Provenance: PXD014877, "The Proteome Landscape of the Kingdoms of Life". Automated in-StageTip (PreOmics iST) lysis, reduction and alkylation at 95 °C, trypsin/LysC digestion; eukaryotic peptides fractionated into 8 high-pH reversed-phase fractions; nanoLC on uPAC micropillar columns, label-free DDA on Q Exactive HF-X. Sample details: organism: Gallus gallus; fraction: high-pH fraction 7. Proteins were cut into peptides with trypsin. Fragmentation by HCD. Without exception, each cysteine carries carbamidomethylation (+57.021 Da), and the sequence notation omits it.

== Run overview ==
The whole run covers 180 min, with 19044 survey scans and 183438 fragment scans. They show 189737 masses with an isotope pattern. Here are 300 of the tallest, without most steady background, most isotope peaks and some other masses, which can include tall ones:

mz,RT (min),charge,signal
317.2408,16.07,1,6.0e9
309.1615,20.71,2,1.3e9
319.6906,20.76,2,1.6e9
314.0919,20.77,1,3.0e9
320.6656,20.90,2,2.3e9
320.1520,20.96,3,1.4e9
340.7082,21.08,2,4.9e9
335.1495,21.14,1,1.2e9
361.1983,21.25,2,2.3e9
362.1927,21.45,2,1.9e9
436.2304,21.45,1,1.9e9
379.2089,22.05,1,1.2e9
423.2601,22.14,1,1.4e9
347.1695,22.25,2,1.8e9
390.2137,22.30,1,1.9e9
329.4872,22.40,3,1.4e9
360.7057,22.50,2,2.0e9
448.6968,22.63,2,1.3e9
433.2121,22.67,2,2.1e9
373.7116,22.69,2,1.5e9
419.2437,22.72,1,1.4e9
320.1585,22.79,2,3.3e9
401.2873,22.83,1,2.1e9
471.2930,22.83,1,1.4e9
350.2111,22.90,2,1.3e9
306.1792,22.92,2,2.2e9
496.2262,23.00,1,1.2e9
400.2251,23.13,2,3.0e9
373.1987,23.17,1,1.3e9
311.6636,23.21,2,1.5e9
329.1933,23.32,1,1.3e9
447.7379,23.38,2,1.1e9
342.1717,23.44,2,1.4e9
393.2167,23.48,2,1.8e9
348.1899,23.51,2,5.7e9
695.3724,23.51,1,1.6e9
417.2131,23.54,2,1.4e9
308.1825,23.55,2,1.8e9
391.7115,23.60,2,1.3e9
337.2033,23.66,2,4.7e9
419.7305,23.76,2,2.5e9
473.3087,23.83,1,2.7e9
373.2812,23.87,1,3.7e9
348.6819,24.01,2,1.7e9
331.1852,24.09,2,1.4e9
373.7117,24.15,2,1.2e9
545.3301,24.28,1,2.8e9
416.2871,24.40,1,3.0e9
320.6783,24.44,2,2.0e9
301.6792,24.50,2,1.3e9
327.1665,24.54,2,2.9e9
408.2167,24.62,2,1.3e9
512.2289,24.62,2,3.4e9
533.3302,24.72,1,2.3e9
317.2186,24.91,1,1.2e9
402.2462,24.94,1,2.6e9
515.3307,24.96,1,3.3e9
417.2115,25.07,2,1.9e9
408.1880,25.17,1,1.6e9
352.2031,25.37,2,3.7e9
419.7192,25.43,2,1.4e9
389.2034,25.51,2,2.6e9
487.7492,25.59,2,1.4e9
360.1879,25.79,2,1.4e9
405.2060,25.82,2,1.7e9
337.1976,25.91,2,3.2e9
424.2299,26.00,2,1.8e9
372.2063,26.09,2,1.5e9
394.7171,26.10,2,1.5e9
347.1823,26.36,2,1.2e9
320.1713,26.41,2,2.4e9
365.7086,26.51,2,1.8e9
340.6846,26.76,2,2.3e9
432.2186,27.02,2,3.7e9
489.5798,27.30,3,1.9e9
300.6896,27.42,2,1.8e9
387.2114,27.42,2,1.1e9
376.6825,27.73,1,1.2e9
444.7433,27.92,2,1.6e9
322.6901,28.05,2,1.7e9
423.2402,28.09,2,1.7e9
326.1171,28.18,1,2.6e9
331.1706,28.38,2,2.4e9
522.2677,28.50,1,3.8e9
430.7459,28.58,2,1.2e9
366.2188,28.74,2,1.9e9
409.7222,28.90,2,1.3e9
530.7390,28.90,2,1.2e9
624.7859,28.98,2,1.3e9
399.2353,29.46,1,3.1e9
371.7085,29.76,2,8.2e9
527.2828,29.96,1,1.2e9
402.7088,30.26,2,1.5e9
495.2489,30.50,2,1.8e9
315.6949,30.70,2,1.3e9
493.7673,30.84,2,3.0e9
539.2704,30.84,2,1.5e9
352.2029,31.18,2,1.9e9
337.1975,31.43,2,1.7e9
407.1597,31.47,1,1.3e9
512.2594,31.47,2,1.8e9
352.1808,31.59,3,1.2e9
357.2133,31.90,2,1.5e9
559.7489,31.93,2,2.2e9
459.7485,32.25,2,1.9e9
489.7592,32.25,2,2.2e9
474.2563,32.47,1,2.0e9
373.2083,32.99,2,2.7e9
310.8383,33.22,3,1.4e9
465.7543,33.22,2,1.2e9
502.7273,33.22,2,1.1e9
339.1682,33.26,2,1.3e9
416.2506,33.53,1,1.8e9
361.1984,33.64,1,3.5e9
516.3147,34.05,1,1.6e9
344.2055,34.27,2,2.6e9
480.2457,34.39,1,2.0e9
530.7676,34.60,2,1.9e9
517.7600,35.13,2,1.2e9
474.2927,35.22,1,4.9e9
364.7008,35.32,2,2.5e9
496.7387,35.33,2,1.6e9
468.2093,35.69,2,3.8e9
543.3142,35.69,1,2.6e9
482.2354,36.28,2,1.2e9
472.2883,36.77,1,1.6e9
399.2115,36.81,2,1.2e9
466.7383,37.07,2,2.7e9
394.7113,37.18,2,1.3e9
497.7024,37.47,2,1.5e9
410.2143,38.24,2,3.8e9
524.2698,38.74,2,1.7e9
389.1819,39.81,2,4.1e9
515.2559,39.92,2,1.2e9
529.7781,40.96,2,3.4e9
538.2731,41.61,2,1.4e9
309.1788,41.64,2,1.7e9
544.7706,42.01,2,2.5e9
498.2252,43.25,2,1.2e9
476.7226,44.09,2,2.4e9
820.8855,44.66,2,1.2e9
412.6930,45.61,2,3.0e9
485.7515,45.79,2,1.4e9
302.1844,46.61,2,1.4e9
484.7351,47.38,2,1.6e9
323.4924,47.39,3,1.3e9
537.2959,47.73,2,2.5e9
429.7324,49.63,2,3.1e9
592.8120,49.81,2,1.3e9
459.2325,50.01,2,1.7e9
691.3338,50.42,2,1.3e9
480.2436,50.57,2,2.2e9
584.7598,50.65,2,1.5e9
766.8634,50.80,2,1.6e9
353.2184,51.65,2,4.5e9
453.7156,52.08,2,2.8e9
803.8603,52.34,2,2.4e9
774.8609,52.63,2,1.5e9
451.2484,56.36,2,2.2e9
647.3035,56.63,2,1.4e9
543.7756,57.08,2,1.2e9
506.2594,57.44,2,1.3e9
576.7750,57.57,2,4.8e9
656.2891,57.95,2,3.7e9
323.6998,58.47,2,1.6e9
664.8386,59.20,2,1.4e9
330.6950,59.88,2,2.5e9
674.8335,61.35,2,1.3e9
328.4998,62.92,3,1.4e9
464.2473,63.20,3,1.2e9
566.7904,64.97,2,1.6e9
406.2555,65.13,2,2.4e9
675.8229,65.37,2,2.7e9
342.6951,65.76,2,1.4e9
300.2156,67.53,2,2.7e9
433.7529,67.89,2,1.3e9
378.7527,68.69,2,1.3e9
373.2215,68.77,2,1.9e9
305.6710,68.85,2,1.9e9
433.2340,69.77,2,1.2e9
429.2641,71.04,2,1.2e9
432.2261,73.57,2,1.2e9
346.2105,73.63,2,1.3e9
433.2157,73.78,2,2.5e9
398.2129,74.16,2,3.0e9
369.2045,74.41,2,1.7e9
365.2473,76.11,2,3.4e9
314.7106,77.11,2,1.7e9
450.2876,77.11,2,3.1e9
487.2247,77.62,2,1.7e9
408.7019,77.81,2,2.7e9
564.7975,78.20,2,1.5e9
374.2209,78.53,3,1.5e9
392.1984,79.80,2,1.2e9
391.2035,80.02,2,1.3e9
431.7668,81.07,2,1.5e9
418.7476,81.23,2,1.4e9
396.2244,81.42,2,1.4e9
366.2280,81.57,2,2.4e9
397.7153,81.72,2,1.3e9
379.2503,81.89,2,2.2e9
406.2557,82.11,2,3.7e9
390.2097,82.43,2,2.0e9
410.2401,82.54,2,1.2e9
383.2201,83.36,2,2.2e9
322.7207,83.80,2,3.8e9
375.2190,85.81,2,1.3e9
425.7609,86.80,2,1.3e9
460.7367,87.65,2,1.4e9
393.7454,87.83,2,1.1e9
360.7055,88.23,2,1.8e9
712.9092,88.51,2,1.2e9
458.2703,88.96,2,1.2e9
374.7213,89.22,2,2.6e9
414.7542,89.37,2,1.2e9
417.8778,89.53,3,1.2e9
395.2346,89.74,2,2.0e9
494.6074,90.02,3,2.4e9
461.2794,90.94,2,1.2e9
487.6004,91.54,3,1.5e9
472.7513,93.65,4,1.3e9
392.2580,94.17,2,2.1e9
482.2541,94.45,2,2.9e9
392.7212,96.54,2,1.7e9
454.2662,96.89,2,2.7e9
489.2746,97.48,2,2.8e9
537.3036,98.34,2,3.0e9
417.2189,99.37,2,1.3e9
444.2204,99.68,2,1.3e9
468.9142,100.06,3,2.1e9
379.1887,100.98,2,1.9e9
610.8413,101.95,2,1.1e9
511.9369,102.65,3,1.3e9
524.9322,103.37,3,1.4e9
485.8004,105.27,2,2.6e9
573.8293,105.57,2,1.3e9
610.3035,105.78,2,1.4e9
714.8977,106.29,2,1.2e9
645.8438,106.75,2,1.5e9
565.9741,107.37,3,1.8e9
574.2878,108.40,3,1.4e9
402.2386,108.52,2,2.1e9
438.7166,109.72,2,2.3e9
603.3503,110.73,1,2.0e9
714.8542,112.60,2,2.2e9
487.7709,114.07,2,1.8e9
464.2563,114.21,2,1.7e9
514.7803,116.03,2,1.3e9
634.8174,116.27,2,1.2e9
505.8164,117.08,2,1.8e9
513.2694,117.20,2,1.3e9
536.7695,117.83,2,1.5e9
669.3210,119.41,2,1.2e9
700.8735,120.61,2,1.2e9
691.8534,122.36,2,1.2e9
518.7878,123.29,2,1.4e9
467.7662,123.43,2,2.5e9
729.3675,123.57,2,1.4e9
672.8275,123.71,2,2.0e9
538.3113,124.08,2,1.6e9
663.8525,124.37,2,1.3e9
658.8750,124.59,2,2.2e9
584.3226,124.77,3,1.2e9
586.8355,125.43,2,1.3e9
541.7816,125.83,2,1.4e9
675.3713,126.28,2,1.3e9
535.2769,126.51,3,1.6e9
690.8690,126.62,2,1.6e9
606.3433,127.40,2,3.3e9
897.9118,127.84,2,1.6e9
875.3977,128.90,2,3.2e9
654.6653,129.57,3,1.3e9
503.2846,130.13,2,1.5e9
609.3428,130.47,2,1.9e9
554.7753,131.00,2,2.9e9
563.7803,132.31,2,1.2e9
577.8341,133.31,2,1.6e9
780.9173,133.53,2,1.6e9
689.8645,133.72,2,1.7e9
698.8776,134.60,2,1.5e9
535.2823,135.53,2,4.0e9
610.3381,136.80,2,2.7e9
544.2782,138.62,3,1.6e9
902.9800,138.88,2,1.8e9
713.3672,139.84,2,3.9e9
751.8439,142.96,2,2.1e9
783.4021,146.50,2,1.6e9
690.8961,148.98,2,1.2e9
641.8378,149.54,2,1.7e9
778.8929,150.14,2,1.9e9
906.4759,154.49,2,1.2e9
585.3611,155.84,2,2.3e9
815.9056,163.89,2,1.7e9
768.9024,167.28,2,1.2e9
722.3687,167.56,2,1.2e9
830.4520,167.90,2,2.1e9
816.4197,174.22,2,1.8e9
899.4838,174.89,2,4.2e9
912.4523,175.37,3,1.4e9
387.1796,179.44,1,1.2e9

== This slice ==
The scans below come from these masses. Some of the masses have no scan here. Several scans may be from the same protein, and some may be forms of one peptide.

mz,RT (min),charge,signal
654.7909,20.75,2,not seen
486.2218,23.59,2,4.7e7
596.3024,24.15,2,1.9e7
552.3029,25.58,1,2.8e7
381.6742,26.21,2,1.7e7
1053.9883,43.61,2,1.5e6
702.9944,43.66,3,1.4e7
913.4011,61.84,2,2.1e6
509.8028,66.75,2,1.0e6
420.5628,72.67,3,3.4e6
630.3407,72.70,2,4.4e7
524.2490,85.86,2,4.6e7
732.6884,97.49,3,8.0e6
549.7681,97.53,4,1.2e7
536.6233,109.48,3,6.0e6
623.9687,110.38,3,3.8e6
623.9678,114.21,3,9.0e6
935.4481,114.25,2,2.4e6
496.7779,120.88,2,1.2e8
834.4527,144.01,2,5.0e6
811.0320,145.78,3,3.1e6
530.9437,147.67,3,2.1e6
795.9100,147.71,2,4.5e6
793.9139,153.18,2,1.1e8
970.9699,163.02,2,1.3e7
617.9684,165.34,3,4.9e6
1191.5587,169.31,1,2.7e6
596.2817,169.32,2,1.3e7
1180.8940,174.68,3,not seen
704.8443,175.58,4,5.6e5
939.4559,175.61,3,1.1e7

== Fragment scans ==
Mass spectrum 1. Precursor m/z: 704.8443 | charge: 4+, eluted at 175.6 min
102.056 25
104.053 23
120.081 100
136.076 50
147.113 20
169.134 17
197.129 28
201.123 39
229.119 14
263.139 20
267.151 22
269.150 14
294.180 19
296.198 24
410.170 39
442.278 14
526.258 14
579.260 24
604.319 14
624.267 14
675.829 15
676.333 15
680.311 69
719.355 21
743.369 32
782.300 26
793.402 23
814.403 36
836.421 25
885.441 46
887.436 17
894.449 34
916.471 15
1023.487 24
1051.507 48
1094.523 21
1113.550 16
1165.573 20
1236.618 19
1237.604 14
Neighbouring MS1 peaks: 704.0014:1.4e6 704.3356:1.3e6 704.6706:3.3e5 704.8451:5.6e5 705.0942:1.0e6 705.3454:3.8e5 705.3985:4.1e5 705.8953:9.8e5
Putative peptide: DLEEHIVSAGLADMVAAAETITTDSEK
Probability: 99%
Other possibilities: none
Labelled peaks:
147.113  y1
579.260  y5
680.311  y6
793.402  y7
894.449  y8
1023.487  y9
1094.523  y10
1165.573  y11
1236.618  y12
229.119  b2
624.267  b5
836.421  b7
1051.507  b10
526.258  b10++
675.829  b13++
201.123  a2
102.056  imm E
104.053  imm M
676.333  b13++ isotope

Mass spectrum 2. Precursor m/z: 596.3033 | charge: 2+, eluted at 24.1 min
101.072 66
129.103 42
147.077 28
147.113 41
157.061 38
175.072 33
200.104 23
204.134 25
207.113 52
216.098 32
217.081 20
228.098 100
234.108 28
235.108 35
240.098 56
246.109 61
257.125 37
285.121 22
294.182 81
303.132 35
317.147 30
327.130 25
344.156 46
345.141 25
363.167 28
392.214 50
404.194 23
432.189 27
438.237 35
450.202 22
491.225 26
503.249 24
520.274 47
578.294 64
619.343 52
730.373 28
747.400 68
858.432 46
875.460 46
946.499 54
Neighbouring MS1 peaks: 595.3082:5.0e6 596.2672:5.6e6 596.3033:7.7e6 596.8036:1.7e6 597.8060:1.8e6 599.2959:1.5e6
Putative peptide: SSAAQQVQSTGK
Probability: 99%
Other possibilities: none
Labelled peaks:
147.113  y1
204.134  y2
392.214  y4
520.274  y5
619.343  y6
747.400  y7
875.460  y8
438.237  y8++
946.499  y9
175.072  b2
246.109  b3
317.147  b4
129.103  y1-H2O
503.249  y5-NH3
730.373  y7-NH3
858.432  y8-NH3
157.061  b2-H2O
228.098  b3-H2O
147.077  a2
200.104  int AQ
216.098  int QS
257.125  int QQ
101.072  imm Q

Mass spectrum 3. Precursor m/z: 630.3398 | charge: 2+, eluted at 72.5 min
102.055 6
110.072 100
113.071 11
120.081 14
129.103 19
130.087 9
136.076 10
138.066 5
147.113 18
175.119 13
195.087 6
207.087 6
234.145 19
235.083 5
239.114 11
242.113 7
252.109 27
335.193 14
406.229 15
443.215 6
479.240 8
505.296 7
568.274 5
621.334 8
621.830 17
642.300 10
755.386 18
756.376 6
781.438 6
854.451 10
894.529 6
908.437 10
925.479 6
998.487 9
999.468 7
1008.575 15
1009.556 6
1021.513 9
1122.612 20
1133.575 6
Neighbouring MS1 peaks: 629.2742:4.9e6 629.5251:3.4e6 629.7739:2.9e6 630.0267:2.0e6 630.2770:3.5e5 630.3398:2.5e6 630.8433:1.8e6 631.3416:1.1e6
Putative peptide: HNNLYLVATSK
Probability: 99%
Other possibilities: none
Labelled peaks:
147.113  y1
234.145  y2
335.193  y3
406.229  y4
505.296  y5
781.438  y7
894.529  y8
1008.575  y9
1122.612  y10
252.109  b2
479.240  b4
642.300  b5
755.386  b6
854.451  b7
925.479  b8
129.103  y1-H2O
130.087  y1-NH3
235.083  b2-NH3
621.334  precursor-H2O++
621.830  precursor-NH3++
110.072  imm H
136.076  imm Y

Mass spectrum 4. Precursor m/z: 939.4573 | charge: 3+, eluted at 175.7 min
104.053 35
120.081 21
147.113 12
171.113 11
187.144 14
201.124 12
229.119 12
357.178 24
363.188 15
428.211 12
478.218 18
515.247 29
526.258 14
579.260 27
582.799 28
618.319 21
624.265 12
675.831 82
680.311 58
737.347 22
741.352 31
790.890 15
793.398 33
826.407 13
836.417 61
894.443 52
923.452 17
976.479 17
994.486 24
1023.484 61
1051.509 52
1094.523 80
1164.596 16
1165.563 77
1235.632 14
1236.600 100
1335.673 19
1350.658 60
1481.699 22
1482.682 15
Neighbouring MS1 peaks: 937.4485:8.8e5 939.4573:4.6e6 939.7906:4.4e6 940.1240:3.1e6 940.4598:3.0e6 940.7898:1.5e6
The same neutral mass as scan 1, at another charge and at about the same time. Recurring here: that scan's y5, y6, y7, y8, y9, y10, y11 and y12.
Putative peptide: DLEEHIVSAGLADMVAAAETITTDSEK
Probability: 99%
Other possibilities: none
Labelled peaks:
147.113  y1
363.188  y3
478.218  y4
579.260  y5
680.311  y6
793.398  y7
894.443  y8
1023.484  y9
1094.523  y10
1165.563  y11
1236.600  y12
1335.673  y13
229.119  b2
624.265  b5
737.347  b6
836.417  b7
923.452  b8
994.486  b9
1051.509  b10
526.258  b10++
1164.596  b11
582.799  b11++
1235.632  b12
618.319  b12++
1350.658  b13
675.831  b13++
1481.699  b14
741.352  b14++
790.890  b15++
826.407  b16++
976.479  b9-H2O
201.124  a2
171.113  int GL
357.178  int GLAD
104.053  imm M

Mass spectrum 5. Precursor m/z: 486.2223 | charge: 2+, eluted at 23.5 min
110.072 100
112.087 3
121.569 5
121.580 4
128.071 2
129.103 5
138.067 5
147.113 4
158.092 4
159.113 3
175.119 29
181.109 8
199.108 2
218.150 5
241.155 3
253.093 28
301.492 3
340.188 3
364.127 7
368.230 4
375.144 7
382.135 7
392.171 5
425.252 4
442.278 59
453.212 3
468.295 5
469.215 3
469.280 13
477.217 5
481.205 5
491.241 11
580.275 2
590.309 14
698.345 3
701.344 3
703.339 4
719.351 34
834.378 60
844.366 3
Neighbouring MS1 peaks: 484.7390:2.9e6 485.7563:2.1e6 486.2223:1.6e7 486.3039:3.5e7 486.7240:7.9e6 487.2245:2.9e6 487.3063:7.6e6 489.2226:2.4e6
Putative peptide: HDEVVCGR
Probability: 99%
Other possibilities: none
Labelled peaks:
175.119  y1
392.171  y3
491.241  y4
590.309  y5
719.351  y6
834.378  y7
253.093  b2
382.135  b3
481.205  b4
580.275  b5
158.092  y1-NH3
375.144  y3-NH3
701.344  y6-H2O
364.127  b3-H2O
453.212  a4
477.217  precursor-H2O++
110.072  imm H
112.087  imm R-NH3

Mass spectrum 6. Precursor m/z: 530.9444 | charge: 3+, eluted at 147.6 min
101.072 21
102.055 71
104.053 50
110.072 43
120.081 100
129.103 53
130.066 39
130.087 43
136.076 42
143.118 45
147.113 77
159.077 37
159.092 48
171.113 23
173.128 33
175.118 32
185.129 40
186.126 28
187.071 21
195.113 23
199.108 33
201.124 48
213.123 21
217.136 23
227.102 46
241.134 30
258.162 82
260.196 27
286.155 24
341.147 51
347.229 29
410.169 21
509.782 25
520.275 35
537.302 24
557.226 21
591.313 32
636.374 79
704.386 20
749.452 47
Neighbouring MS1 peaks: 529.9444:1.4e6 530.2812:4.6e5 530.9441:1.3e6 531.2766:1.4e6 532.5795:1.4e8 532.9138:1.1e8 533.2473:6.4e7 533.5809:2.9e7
Putative peptide: WVPENSEIVW[Trp->Kynurenin]SIK
Probability: 90%
Other possibilities: none
Labelled peaks:
147.113  y1
260.196  y2
347.229  y3
537.302  y4
636.374  y5
749.452  y6
286.155  b2
129.103  y1-H2O
130.087  y1-NH3
520.275  y4-NH3
258.162  a2
341.147  int PEN
102.055  imm E
159.092  imm W

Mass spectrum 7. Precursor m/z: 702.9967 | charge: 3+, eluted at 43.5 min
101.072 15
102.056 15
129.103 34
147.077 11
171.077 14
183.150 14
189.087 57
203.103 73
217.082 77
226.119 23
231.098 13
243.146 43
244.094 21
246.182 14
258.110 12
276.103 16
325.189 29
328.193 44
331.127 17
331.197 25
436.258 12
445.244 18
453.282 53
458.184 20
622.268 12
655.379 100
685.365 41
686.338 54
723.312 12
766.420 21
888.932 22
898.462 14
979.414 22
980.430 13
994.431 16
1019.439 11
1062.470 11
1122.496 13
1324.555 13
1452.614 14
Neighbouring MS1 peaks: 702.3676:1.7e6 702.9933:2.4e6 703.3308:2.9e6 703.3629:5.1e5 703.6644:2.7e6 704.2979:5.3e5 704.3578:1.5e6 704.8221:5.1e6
Putative peptide: SENPGHTQGATEDQPLNKPS
Probability: 99%
Other possibilities: none
Labelled peaks:
203.103  y2
331.197  y3
445.244  y4
655.379  y6
328.193  y6++
898.462  y8
888.932  y17++
217.082  b2
331.127  b3
622.268  b6
723.312  b7
979.414  b10
1324.555  b13
1452.614  b14
766.420  y7-NH3
1062.470  b11-H2O
189.087  a2
226.119  int QP
231.098  int TE
243.146  int NK
244.094  int EN
325.189  int PLN
453.282  int PLNK
101.072  imm Q
102.056  imm E

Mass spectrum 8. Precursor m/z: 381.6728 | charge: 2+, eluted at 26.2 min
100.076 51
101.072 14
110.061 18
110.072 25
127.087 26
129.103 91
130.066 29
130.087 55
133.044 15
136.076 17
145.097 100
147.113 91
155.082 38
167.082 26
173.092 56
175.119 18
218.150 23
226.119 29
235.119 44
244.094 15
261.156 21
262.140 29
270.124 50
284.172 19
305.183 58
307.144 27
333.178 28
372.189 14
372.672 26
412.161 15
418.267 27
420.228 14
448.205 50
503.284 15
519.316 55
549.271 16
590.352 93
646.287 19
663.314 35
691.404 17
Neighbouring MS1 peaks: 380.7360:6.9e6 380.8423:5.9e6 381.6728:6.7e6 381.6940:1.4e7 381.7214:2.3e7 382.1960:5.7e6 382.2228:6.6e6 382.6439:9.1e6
Putative peptide: not identified

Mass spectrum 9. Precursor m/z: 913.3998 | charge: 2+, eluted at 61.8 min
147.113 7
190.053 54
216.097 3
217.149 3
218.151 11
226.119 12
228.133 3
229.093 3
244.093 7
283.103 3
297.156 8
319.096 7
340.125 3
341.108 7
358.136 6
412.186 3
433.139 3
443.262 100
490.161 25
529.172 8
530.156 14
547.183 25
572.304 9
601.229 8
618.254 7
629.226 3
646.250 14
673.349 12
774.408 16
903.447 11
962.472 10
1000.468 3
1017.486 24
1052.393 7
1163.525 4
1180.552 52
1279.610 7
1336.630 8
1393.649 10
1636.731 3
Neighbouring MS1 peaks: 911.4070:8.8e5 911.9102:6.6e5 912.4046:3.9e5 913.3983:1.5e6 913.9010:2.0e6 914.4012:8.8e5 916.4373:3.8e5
Putative peptide: [Acetyl]-M[Oxidation]ENGGVYNETTEPQAK
Probability: 99%
Other possibilities: none
Labelled peaks:
147.113  y1
218.151  y2
443.262  y4
572.304  y5
673.349  y6
774.408  y7
903.447  y8
1017.486  y9
1180.552  y10
1279.610  y11
1336.630  y12
1393.649  y13
1636.731  y15
190.053  b1
319.096  b2
433.139  b3
490.161  b4
547.183  b5
646.250  b6
1052.393  b9
1000.468  y9-NH3
1163.525  y10-NH3
529.172  b5-H2O
530.156  b5-NH3
629.226  b6-NH3
618.254  a6
216.097  int EN-CO
226.119  int PQ
229.093  int NGG
244.093  int EN
297.156  int PQA
358.136  int ENGG

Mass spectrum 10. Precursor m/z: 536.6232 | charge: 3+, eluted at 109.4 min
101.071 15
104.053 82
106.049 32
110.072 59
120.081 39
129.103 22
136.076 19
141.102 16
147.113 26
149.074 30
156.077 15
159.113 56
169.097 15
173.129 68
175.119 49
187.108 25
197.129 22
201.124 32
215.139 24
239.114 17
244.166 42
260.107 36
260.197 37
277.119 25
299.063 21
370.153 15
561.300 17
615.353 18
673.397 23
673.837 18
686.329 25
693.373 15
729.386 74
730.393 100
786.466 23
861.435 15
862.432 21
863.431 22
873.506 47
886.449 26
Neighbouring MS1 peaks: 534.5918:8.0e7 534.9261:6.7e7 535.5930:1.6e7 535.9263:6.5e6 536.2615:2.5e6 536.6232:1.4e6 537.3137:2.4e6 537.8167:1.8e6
Putative peptide: ELLSHNQPAFNIPK
Probability: 40%
Other possibilities: none
Labelled peaks:
147.113  y1
244.166  y2
786.466  y7
129.103  y1-H2O
673.837  b12-H2O++
215.139  a2
101.071  imm Q
110.072  imm H
120.081  imm F

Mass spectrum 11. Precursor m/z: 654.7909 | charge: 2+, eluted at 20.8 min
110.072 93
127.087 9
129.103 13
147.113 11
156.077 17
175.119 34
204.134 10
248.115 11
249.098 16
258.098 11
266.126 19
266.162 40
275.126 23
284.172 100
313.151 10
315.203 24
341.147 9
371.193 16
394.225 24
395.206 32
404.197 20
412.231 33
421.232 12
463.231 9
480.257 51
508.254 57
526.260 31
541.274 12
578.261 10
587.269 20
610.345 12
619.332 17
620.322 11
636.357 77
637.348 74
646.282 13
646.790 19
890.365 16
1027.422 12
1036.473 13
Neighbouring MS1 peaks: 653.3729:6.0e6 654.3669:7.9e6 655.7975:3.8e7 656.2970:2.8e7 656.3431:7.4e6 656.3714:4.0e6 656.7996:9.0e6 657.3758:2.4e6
Putative peptide: MNEDHVQNHGK
Probability: 60%
Other possibilities: none
Labelled peaks:
147.113  y1
204.134  y2
129.103  y1-H2O
646.282  precursor-NH3++
110.072  imm H
646.790  precursor-NH3++ isotope

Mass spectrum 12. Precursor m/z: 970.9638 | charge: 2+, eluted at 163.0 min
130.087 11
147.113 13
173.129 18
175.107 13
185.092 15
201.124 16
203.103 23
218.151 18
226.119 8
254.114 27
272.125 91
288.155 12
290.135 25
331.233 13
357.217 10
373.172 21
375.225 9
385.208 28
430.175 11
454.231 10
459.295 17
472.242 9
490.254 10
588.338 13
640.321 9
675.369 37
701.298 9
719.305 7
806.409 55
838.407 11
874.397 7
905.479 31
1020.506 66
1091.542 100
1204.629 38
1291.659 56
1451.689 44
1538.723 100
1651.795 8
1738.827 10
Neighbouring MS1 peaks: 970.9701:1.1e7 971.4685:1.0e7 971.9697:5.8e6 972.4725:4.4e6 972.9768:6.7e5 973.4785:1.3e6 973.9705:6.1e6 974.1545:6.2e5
Putative peptide: TTSISCSLADVMSEQLAK
Probability: 90%
Other possibilities: none
Labelled peaks:
147.113  y1
218.151  y2
331.233  y3
459.295  y4
588.338  y5
675.369  y6
806.409  y7
905.479  y8
1020.506  y9
1091.542  y10
1204.629  y11
1291.659  y12
1451.689  y13
1538.723  y14
1651.795  y15
1738.827  y16
203.103  b2
290.135  b3
490.254  b5
130.087  y1-NH3
201.124  y2-NH3
185.092  b2-H2O
272.125  b3-H2O
385.208  b4-H2O
472.242  b5-H2O
719.305  b7-H2O
175.107  a2
288.155  int SIS

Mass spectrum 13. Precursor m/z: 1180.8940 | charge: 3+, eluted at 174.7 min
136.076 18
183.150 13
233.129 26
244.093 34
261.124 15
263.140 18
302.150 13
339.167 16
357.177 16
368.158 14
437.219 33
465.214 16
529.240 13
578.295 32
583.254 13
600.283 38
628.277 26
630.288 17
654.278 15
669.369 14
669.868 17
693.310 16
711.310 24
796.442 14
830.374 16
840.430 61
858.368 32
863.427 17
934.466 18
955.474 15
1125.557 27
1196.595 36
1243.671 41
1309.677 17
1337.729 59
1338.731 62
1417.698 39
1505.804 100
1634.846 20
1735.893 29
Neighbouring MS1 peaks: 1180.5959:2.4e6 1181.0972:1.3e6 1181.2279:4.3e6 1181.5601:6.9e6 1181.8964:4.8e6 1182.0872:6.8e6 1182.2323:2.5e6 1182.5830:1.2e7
Putative peptide: ENLASDMYLISQMDSDQYVPIMTVANLDHVK
Probability: 60%
Other possibilities: none
Labelled peaks:
796.442  y7
1337.729  y12
669.369  y12++
244.093  b2
357.177  b3
339.167  b3-H2O
136.076  imm Y
669.868  y12++ isotope
1338.731  y12 isotope

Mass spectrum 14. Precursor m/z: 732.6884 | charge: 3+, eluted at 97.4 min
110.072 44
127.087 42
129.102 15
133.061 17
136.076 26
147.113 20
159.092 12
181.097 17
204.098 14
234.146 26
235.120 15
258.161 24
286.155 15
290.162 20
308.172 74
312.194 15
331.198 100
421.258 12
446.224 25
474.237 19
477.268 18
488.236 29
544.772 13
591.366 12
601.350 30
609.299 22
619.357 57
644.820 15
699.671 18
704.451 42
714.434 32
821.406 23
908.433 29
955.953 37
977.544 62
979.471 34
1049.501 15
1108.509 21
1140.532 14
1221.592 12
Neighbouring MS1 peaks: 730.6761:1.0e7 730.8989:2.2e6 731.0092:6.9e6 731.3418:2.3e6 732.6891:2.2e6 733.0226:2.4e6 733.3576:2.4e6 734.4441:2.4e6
Putative peptide: VWGNHMLHLEASGATDGSVSK
Probability: 90%
Other possibilities: none
Labelled peaks:
147.113  y1
234.146  y2
477.268  y5
821.406  y9
908.433  y10
979.471  y11
1108.509  y12
1221.592  y13
955.953  y19++
699.671  y20+++
286.155  b2
488.236  b8++
544.772  b9++
609.299  b10++
644.820  b11++
129.102  y1-H2O
258.161  a2
110.072  imm H
159.092  imm W

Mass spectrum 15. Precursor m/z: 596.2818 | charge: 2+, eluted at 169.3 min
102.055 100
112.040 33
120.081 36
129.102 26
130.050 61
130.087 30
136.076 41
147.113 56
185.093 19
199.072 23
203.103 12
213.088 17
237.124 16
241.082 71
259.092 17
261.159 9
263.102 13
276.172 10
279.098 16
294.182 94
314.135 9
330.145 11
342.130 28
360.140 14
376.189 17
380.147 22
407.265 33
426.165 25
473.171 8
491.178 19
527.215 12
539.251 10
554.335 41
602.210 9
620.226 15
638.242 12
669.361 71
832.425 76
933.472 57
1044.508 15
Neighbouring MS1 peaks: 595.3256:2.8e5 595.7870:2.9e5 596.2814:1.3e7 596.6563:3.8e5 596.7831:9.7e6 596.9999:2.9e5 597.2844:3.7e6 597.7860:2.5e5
Putative peptide: [Acetyl]-SETYDFLFK
Probability: 99%
Other possibilities: none
Labelled peaks:
147.113  y1
294.182  y2
407.265  y3
554.335  y4
669.361  y5
832.425  y6
933.472  y7
130.050  b1
259.092  b2
360.140  b3
129.102  y1-H2O
130.087  y1-NH3
276.172  y2-H2O
1044.508  y8-H2O
241.082  b2-H2O
342.130  b3-H2O
620.226  b5-H2O
102.055  a1
261.159  int FL
263.102  int DF
279.098  int YD
376.189  int DFL
380.147  int TYD
426.165  int YDF
527.215  int TYDF
539.251  int YDFL
120.081  imm F
136.076  imm Y

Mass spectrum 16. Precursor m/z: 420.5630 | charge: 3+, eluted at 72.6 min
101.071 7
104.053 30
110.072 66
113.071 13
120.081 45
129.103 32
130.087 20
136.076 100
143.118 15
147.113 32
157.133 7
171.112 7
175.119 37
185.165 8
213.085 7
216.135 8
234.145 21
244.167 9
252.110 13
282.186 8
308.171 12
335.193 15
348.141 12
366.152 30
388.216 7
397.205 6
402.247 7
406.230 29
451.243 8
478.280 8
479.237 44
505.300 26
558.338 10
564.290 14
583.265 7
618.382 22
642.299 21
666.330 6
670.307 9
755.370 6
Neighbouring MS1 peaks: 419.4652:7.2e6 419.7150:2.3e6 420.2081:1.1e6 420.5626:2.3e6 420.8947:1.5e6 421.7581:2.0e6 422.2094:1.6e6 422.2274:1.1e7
Same neutral mass as scan 3, at another charge and at about the same time. Recurring here: that scan's b2, b4, b5, y1, y2, y3, y4 and y5.
Putative peptide: HNNLYLVATSK
Probability: 99%
Other possibilities: none
Labelled peaks:
147.113  y1
234.145  y2
335.193  y3
406.230  y4
505.300  y5
618.382  y6
252.110  b2
366.152  b3
479.237  b4
642.299  b5
129.103  y1-H2O
130.087  y1-NH3
216.135  y2-H2O
388.216  y4-H2O
348.141  b3-H2O
451.243  a4
143.118  int VA-CO
171.112  int VA
110.072  imm H
136.076  imm Y

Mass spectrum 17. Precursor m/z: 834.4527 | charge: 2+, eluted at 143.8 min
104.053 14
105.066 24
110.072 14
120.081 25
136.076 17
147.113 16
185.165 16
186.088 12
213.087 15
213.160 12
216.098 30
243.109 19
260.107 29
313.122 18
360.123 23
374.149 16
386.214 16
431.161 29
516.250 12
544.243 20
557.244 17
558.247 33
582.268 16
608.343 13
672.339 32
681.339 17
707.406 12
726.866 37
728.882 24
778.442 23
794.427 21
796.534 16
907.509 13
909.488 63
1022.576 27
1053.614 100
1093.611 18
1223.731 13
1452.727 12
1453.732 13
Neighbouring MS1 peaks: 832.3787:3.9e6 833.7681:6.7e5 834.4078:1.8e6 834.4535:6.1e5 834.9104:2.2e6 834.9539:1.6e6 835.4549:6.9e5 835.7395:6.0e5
Putative peptide: MQNAGIPCPQVVILK
Probability: 90%
Other possibilities: none
Labelled peaks:
147.113  y1
796.534  y7
1053.614  y9
1223.731  y11
260.107  b2
374.149  b3
243.109  int NAG
582.268  int PCPQV
681.339  int PCPQVV
104.053  imm M
Probably co-isolated: SQPDM[Oxidation]AIMAVNTFVK/2 at m/z 834.41, with b2 216.098, y5 608.343, y6 707.406, y8 909.488, y9 1022.576, y10 1093.611, y13 1452.727

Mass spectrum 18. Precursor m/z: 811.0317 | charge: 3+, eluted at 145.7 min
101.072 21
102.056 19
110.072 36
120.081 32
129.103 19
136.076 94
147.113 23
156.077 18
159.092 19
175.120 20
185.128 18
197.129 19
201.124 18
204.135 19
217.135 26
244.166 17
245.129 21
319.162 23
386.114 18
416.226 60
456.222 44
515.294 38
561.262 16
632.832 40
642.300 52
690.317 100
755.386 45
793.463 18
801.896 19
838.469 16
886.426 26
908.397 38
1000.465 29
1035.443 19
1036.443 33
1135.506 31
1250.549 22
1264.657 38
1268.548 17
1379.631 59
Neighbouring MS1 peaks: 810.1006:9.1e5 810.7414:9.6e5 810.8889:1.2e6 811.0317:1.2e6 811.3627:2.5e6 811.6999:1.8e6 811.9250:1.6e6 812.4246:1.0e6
Putative peptide: ECNLVHADLSEYNMLWHDGK
Probability: 99%
Other possibilities: none
Labelled peaks:
147.113  y1
204.135  y2
319.162  y3
456.222  y4
642.300  y5
755.386  y6
886.426  y7
1000.465  y8
690.317  y11++
1268.548  b11
129.103  y1-H2O
386.114  b3-H2O
561.262  b10-H2O++
1250.549  b11-H2O
102.056  a1
201.124  int LS
110.072  imm H
136.076  imm Y
159.092  imm W

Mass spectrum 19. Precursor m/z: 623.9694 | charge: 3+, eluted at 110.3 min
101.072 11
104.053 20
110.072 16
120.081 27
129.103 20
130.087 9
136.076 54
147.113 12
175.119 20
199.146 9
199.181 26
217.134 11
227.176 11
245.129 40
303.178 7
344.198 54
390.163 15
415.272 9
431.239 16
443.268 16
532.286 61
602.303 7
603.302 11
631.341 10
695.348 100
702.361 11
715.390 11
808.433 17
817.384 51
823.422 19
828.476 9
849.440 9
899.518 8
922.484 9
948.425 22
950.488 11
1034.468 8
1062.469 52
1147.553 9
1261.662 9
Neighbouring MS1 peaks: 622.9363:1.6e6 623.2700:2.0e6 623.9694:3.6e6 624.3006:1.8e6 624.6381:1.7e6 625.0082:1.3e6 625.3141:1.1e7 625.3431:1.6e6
Putative peptide: N[Deamidated]GYRPLDMNIYTQQR
Probability: 95%
Other possibilities: none
Labelled peaks:
175.119  y1
303.178  y2
431.239  y3
532.286  y4
695.348  y5
808.433  y6
922.484  y7
702.361  b6
817.384  b7
948.425  b8
1062.469  b9
1034.468  a9
101.072  imm Q
104.053  imm M
136.076  imm Y

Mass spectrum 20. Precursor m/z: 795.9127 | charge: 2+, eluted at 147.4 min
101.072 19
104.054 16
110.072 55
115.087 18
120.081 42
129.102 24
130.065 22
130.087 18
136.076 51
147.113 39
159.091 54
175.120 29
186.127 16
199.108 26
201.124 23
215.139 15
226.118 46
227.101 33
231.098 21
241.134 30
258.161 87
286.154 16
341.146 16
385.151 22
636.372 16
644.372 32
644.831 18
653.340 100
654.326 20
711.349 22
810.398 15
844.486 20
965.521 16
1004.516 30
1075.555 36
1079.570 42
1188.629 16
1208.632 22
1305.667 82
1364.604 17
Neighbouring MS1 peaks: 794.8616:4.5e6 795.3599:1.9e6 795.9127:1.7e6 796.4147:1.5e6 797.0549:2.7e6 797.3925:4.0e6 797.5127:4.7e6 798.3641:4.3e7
Same neutral mass as scan 6, at another charge and at about the same time. Recurring here: scan 6's b2, y1 and y5.
Putative peptide: WVPENSEIVW[Trp->Kynurenin]SIK
Probability: 85%
Other possibilities: none
Labelled peaks:
147.113  y1
636.372  y5
965.521  y8
1079.570  y9
1208.632  y10
1305.667  y11
653.340  y11++
286.154  b2
129.102  y1-H2O
130.087  y1-NH3
644.831  y11-NH3++
258.161  a2
199.108  int PE-CO
201.124  int SI
227.101  int PE
341.146  int PEN
159.091  imm W

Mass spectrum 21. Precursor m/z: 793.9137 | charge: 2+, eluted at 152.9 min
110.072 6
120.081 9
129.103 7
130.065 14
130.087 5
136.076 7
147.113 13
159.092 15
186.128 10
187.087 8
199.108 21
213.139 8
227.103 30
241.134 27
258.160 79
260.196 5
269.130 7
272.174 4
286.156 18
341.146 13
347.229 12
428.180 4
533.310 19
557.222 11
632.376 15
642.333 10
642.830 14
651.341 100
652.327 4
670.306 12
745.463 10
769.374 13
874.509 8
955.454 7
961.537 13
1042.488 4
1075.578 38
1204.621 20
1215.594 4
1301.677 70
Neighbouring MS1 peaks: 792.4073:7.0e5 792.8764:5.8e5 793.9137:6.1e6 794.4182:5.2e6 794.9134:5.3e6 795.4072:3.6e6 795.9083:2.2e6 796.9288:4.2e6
Compared with scan 20, the neutral mass is about 4.00 Da lighter. Shared peaks include scan 20's b2 and y1. Moved by the same mass: that scan's y5 to 632.376, y8 to 961.537, y9 to 1075.578, y10 to 1204.621, y11 to 1301.677.
Putative peptide: WVPENSEIVWSIK
Probability: 99%
Other possibilities: none
Labelled peaks:
147.113  y1
260.196  y2
347.229  y3
533.310  y4
632.376  y5
745.463  y6
874.509  y7
961.537  y8
1075.578  y9
1204.621  y10
1301.677  y11
651.341  y11++
286.156  b2
955.454  b8
129.103  y1-H2O
130.087  y1-NH3
642.333  y11-H2O++
642.830  y11-NH3++
258.160  a2
199.108  int PE-CO
227.103  int PE
341.146  int PEN
428.180  int PENS
557.222  int PENSE
670.306  int PENSEI
159.092  imm W

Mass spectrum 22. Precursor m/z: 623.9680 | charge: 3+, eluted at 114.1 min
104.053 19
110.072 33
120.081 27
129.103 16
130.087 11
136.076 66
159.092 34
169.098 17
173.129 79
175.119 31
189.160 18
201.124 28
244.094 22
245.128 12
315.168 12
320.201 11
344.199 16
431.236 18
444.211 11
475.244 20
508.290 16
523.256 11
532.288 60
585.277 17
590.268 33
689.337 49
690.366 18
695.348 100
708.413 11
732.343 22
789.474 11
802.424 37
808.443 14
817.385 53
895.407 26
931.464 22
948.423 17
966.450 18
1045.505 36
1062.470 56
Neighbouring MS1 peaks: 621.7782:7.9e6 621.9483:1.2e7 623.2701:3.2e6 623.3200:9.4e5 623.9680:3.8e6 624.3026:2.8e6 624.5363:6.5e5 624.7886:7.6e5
The same precursor as scan 19, but 4 min later. Shared peaks include scan 19's b7, b8, b9, y1, y3, y4 and y5.
Putative peptide: N[Deamidated]GYRPLDMNIYTQQR
Probability: 95%
Other possibilities: none
Labelled peaks:
175.119  y1
431.236  y3
532.288  y4
695.348  y5
817.385  b7
948.423  b8
1062.470  b9
104.053  imm M
136.076  imm Y

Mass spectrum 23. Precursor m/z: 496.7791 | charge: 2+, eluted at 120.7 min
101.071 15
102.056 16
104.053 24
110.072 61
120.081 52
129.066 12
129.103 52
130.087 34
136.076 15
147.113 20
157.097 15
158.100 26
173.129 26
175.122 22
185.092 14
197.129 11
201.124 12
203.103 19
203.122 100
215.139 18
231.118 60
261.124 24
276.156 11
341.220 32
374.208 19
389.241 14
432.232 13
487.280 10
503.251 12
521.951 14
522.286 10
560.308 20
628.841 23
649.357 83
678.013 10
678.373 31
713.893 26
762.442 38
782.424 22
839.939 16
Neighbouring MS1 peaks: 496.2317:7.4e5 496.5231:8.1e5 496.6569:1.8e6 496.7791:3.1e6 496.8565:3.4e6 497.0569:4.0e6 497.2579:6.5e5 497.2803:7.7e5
Putative peptide: MVIPYIEK
Probability: 99%
Other possibilities: none
Labelled peaks:
147.113  y1
276.156  y2
389.241  y3
649.357  y5
762.442  y6
231.118  b2
129.103  y1-H2O
130.087  y1-NH3
203.122  a2
374.208  int IPY
503.251  int PYIE
102.056  imm E
104.053  imm M
136.076  imm Y

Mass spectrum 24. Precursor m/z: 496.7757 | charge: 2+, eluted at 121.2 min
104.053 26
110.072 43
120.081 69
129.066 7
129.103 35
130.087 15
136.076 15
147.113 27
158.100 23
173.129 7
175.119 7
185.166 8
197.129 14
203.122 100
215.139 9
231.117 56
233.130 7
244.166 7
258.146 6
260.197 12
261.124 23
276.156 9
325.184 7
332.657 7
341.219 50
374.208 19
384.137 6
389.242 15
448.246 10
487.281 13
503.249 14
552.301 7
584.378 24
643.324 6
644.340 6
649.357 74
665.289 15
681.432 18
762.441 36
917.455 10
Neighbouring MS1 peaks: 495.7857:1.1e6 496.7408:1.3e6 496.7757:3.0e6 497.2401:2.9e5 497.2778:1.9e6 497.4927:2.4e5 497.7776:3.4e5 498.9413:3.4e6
The same precursor as scan 23. Recurring here: that scan's b2, y1, y2, y3, y5 and y6.
Putative peptide: MVIPYIEK
Probability: 99%
Other possibilities: none
Labelled peaks:
147.113  y1
276.156  y2
389.242  y3
552.301  y4
649.357  y5
325.184  y5++
762.441  y6
231.117  b2
129.103  y1-H2O
130.087  y1-NH3
258.146  y2-H2O
203.122  a2
233.130  int PY-CO
261.124  int PY
374.208  int IPY
503.249  int PYIE
104.053  imm M
136.076  imm Y

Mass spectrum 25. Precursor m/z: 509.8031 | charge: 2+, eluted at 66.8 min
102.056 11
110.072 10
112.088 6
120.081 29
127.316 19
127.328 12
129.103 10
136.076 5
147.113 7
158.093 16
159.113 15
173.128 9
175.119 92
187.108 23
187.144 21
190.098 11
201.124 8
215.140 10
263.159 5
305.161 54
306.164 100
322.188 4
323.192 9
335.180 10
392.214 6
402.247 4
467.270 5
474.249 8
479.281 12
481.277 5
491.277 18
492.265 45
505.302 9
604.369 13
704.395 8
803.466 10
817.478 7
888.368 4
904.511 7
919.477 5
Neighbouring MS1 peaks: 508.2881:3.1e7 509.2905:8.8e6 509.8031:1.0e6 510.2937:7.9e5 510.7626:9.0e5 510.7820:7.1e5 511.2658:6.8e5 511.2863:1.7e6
Putative peptide: LSNVVIGTSK via the M+1 peak
Probability: 90%
Other possibilities: none
Labelled peaks:
147.113  y1
392.214  y4
505.302  y5
604.369  y6
817.478  y8
904.511  y9
201.124  b2
129.103  y1-H2O
173.128  a2

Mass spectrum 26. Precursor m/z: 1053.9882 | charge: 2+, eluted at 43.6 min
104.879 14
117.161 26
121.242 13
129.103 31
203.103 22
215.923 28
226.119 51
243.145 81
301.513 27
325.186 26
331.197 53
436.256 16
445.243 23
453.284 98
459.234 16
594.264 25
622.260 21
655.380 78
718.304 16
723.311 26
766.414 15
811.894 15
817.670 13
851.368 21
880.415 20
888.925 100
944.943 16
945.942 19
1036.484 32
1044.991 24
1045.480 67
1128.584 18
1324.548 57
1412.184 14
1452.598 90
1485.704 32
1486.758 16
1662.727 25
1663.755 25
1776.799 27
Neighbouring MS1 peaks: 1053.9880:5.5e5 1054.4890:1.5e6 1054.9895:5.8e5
Same neutral mass as scan 7, in a different charge state and at about the same time. Recurring here: scan 7's b7, b13, b14, y2, y3, y4, y6 and y17++.
Putative peptide: SENPGHTQGATEDQPLNKPS
Probability: 99%
Other possibilities: none
Labelled peaks:
203.103  y2
331.197  y3
445.243  y4
655.380  y6
1485.704  y14
811.894  y15++
888.925  y17++
945.942  y18++
622.260  b6
723.311  b7
851.368  b8
1324.548  b13
1452.598  b14
1662.727  b16
1776.799  b17
766.414  y7-NH3
880.415  y17-NH3++
594.264  a6
1044.991  precursor-H2O++
1045.480  precursor-NH3++
226.119  int QP
243.145  int NK
325.186  int PLN
453.284  int PLNK

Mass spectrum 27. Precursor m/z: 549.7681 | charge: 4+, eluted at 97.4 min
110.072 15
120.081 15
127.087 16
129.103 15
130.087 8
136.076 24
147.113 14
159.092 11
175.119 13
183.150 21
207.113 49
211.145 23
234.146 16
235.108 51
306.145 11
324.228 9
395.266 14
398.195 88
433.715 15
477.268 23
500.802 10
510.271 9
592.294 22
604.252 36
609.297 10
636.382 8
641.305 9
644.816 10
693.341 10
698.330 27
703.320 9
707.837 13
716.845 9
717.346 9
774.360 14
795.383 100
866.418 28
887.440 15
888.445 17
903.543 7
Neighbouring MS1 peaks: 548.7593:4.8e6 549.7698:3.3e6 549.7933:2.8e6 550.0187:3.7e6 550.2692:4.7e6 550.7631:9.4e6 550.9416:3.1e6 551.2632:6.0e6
Same neutral mass as scan 14, at another charge and at about the same time. Recurring here: that scan's b10++, b11++, y1, y2 and y5.
Putative peptide: VWGNHMLHLEASGATDGSVSK
Probability: 90%
Other possibilities: none
Labelled peaks:
147.113  y1
234.146  y2
477.268  y5
592.294  y6
693.341  y7
609.297  b10++
644.816  b11++
716.845  b13++
129.103  y1-H2O
130.087  y1-NH3
707.837  b13-H2O++
110.072  imm H
159.092  imm W
717.346  b13++ isotope

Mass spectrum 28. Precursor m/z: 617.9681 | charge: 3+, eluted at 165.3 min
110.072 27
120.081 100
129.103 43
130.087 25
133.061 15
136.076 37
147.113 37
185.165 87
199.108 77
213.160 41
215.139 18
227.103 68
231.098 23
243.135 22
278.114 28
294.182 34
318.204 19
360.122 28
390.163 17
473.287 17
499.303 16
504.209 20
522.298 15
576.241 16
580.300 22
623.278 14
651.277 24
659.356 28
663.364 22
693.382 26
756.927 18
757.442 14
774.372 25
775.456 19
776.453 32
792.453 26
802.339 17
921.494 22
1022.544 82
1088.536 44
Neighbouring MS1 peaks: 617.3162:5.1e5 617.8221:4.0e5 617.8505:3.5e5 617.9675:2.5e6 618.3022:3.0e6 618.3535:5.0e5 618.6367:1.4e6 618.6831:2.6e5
Putative peptide: PEYNFLSNLDHVEFK
Probability: 99%
Other possibilities: none
Labelled peaks:
147.113  y1
294.182  y2
522.298  y4
659.356  y5
774.372  y6
1088.536  y9
227.103  b2
390.163  b3
504.209  b4
651.277  b5
129.103  y1-H2O
130.087  y1-NH3
199.108  a2
278.114  int YN
110.072  imm H
120.081  imm F
136.076  imm Y

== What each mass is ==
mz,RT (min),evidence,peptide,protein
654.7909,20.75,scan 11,MNEDHVQNHGK (uncertain),"RIOK3, if the peptide is right"
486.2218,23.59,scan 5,HDEVVCGR,RIOK3
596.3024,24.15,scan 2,SSAAQQVQSTGK,COQ9
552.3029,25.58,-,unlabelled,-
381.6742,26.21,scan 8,unlabelled,-
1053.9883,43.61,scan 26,SENPGHTQGATEDQPLNKPS,CMTM6
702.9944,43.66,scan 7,SENPGHTQGATEDQPLNKPS,CMTM6
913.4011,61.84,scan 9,[Acetyl]-M[Oxidation]ENGGVYNETTEPQAK,CMTM6
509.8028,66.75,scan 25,LSNVVIGTSK via the M+1 peak,LARP4B
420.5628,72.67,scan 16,HNNLYLVATSK,AP1M1
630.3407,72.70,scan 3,HNNLYLVATSK,AP1M1
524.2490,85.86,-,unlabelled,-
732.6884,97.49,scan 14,VWGNHMLHLEASGATDGSVSK,LARP4B
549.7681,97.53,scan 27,VWGNHMLHLEASGATDGSVSK,LARP4B
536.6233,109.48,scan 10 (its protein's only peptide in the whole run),ELLSHNQPAFNIPK (only a guess),"UHRF1BP1L, if the peptide is right (rests on one peptide)"
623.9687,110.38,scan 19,N[Deamidated]GYRPLDMNIYTQQR,LARP4B
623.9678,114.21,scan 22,N[Deamidated]GYRPLDMNIYTQQR,LARP4B
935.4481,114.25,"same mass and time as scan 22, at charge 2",N[Deamidated]GYRPLDMNIYTQQR,LARP4B
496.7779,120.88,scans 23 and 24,MVIPYIEK,COQ9
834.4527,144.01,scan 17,MQNAGIPCPQVVILK,RIOK3
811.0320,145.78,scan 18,ECNLVHADLSEYNMLWHDGK,RIOK3
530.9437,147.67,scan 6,WVPENSEIVW[Trp->Kynurenin]SIK,AP1M1
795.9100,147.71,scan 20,WVPENSEIVW[Trp->Kynurenin]SIK,AP1M1
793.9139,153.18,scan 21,WVPENSEIVWSIK,AP1M1
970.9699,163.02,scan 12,TTSISCSLADVMSEQLAK,RIOK3
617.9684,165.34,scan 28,PEYNFLSNLDHVEFK,PDE3B
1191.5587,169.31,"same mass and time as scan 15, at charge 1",[Acetyl]-SETYDFLFK,rab4a (or a close relative)
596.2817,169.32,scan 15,[Acetyl]-SETYDFLFK,rab4a (or a close relative)
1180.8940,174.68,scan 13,ENLASDMYLISQMDSDQYVPIMTVANLDHVK (uncertain),"LARP4B, if the peptide is right"
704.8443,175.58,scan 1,DLEEHIVSAGLADMVAAAETITTDSEK,CUL5
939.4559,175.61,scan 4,DLEEHIVSAGLADMVAAAETITTDSEK,CUL5

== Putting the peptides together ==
- Scans 2, 23 and 24: 2 peptides of Ubiquinone biosynthesis protein (COQ9, A0A8V0ZV16). These scans cover residues 190-197 and 282-293 of its 316 residues.
- Scans 3, 6, 16, 20 and 21: 2 peptides of AP-1 complex subunit mu-1 (AP1M1, Q9BXS5, Homo sapiens). These scans cover residues 62-72 and 334-346 of its 423 residues.
- Scans 5, 12, 17 and 18: 4 peptides of Serine/threonine-protein kinase RIO3 (RIOK3, A0A8V0XND6). These scans cover residues 35-52, 173-180, 344-358 and 404-423 of its 522 residues. Scan 11 may belong here too.
- Scans 7, 9 and 26: 2 peptides of CKLF like MARVEL transmembrane domain containing 6 (CMTM6, E1BRS1). These scans cover residues 1-16 and 164-183 of its 183 residues.
- Scans 14, 19, 22, 25 and 27: 3 peptides of La ribonucleoprotein 4B (LARP4B, A0A8V0XS45). These scans cover residues 1154-1174, 1423-1437 and 1656-1665 of its 1839 residues. Scan 13 may belong here too.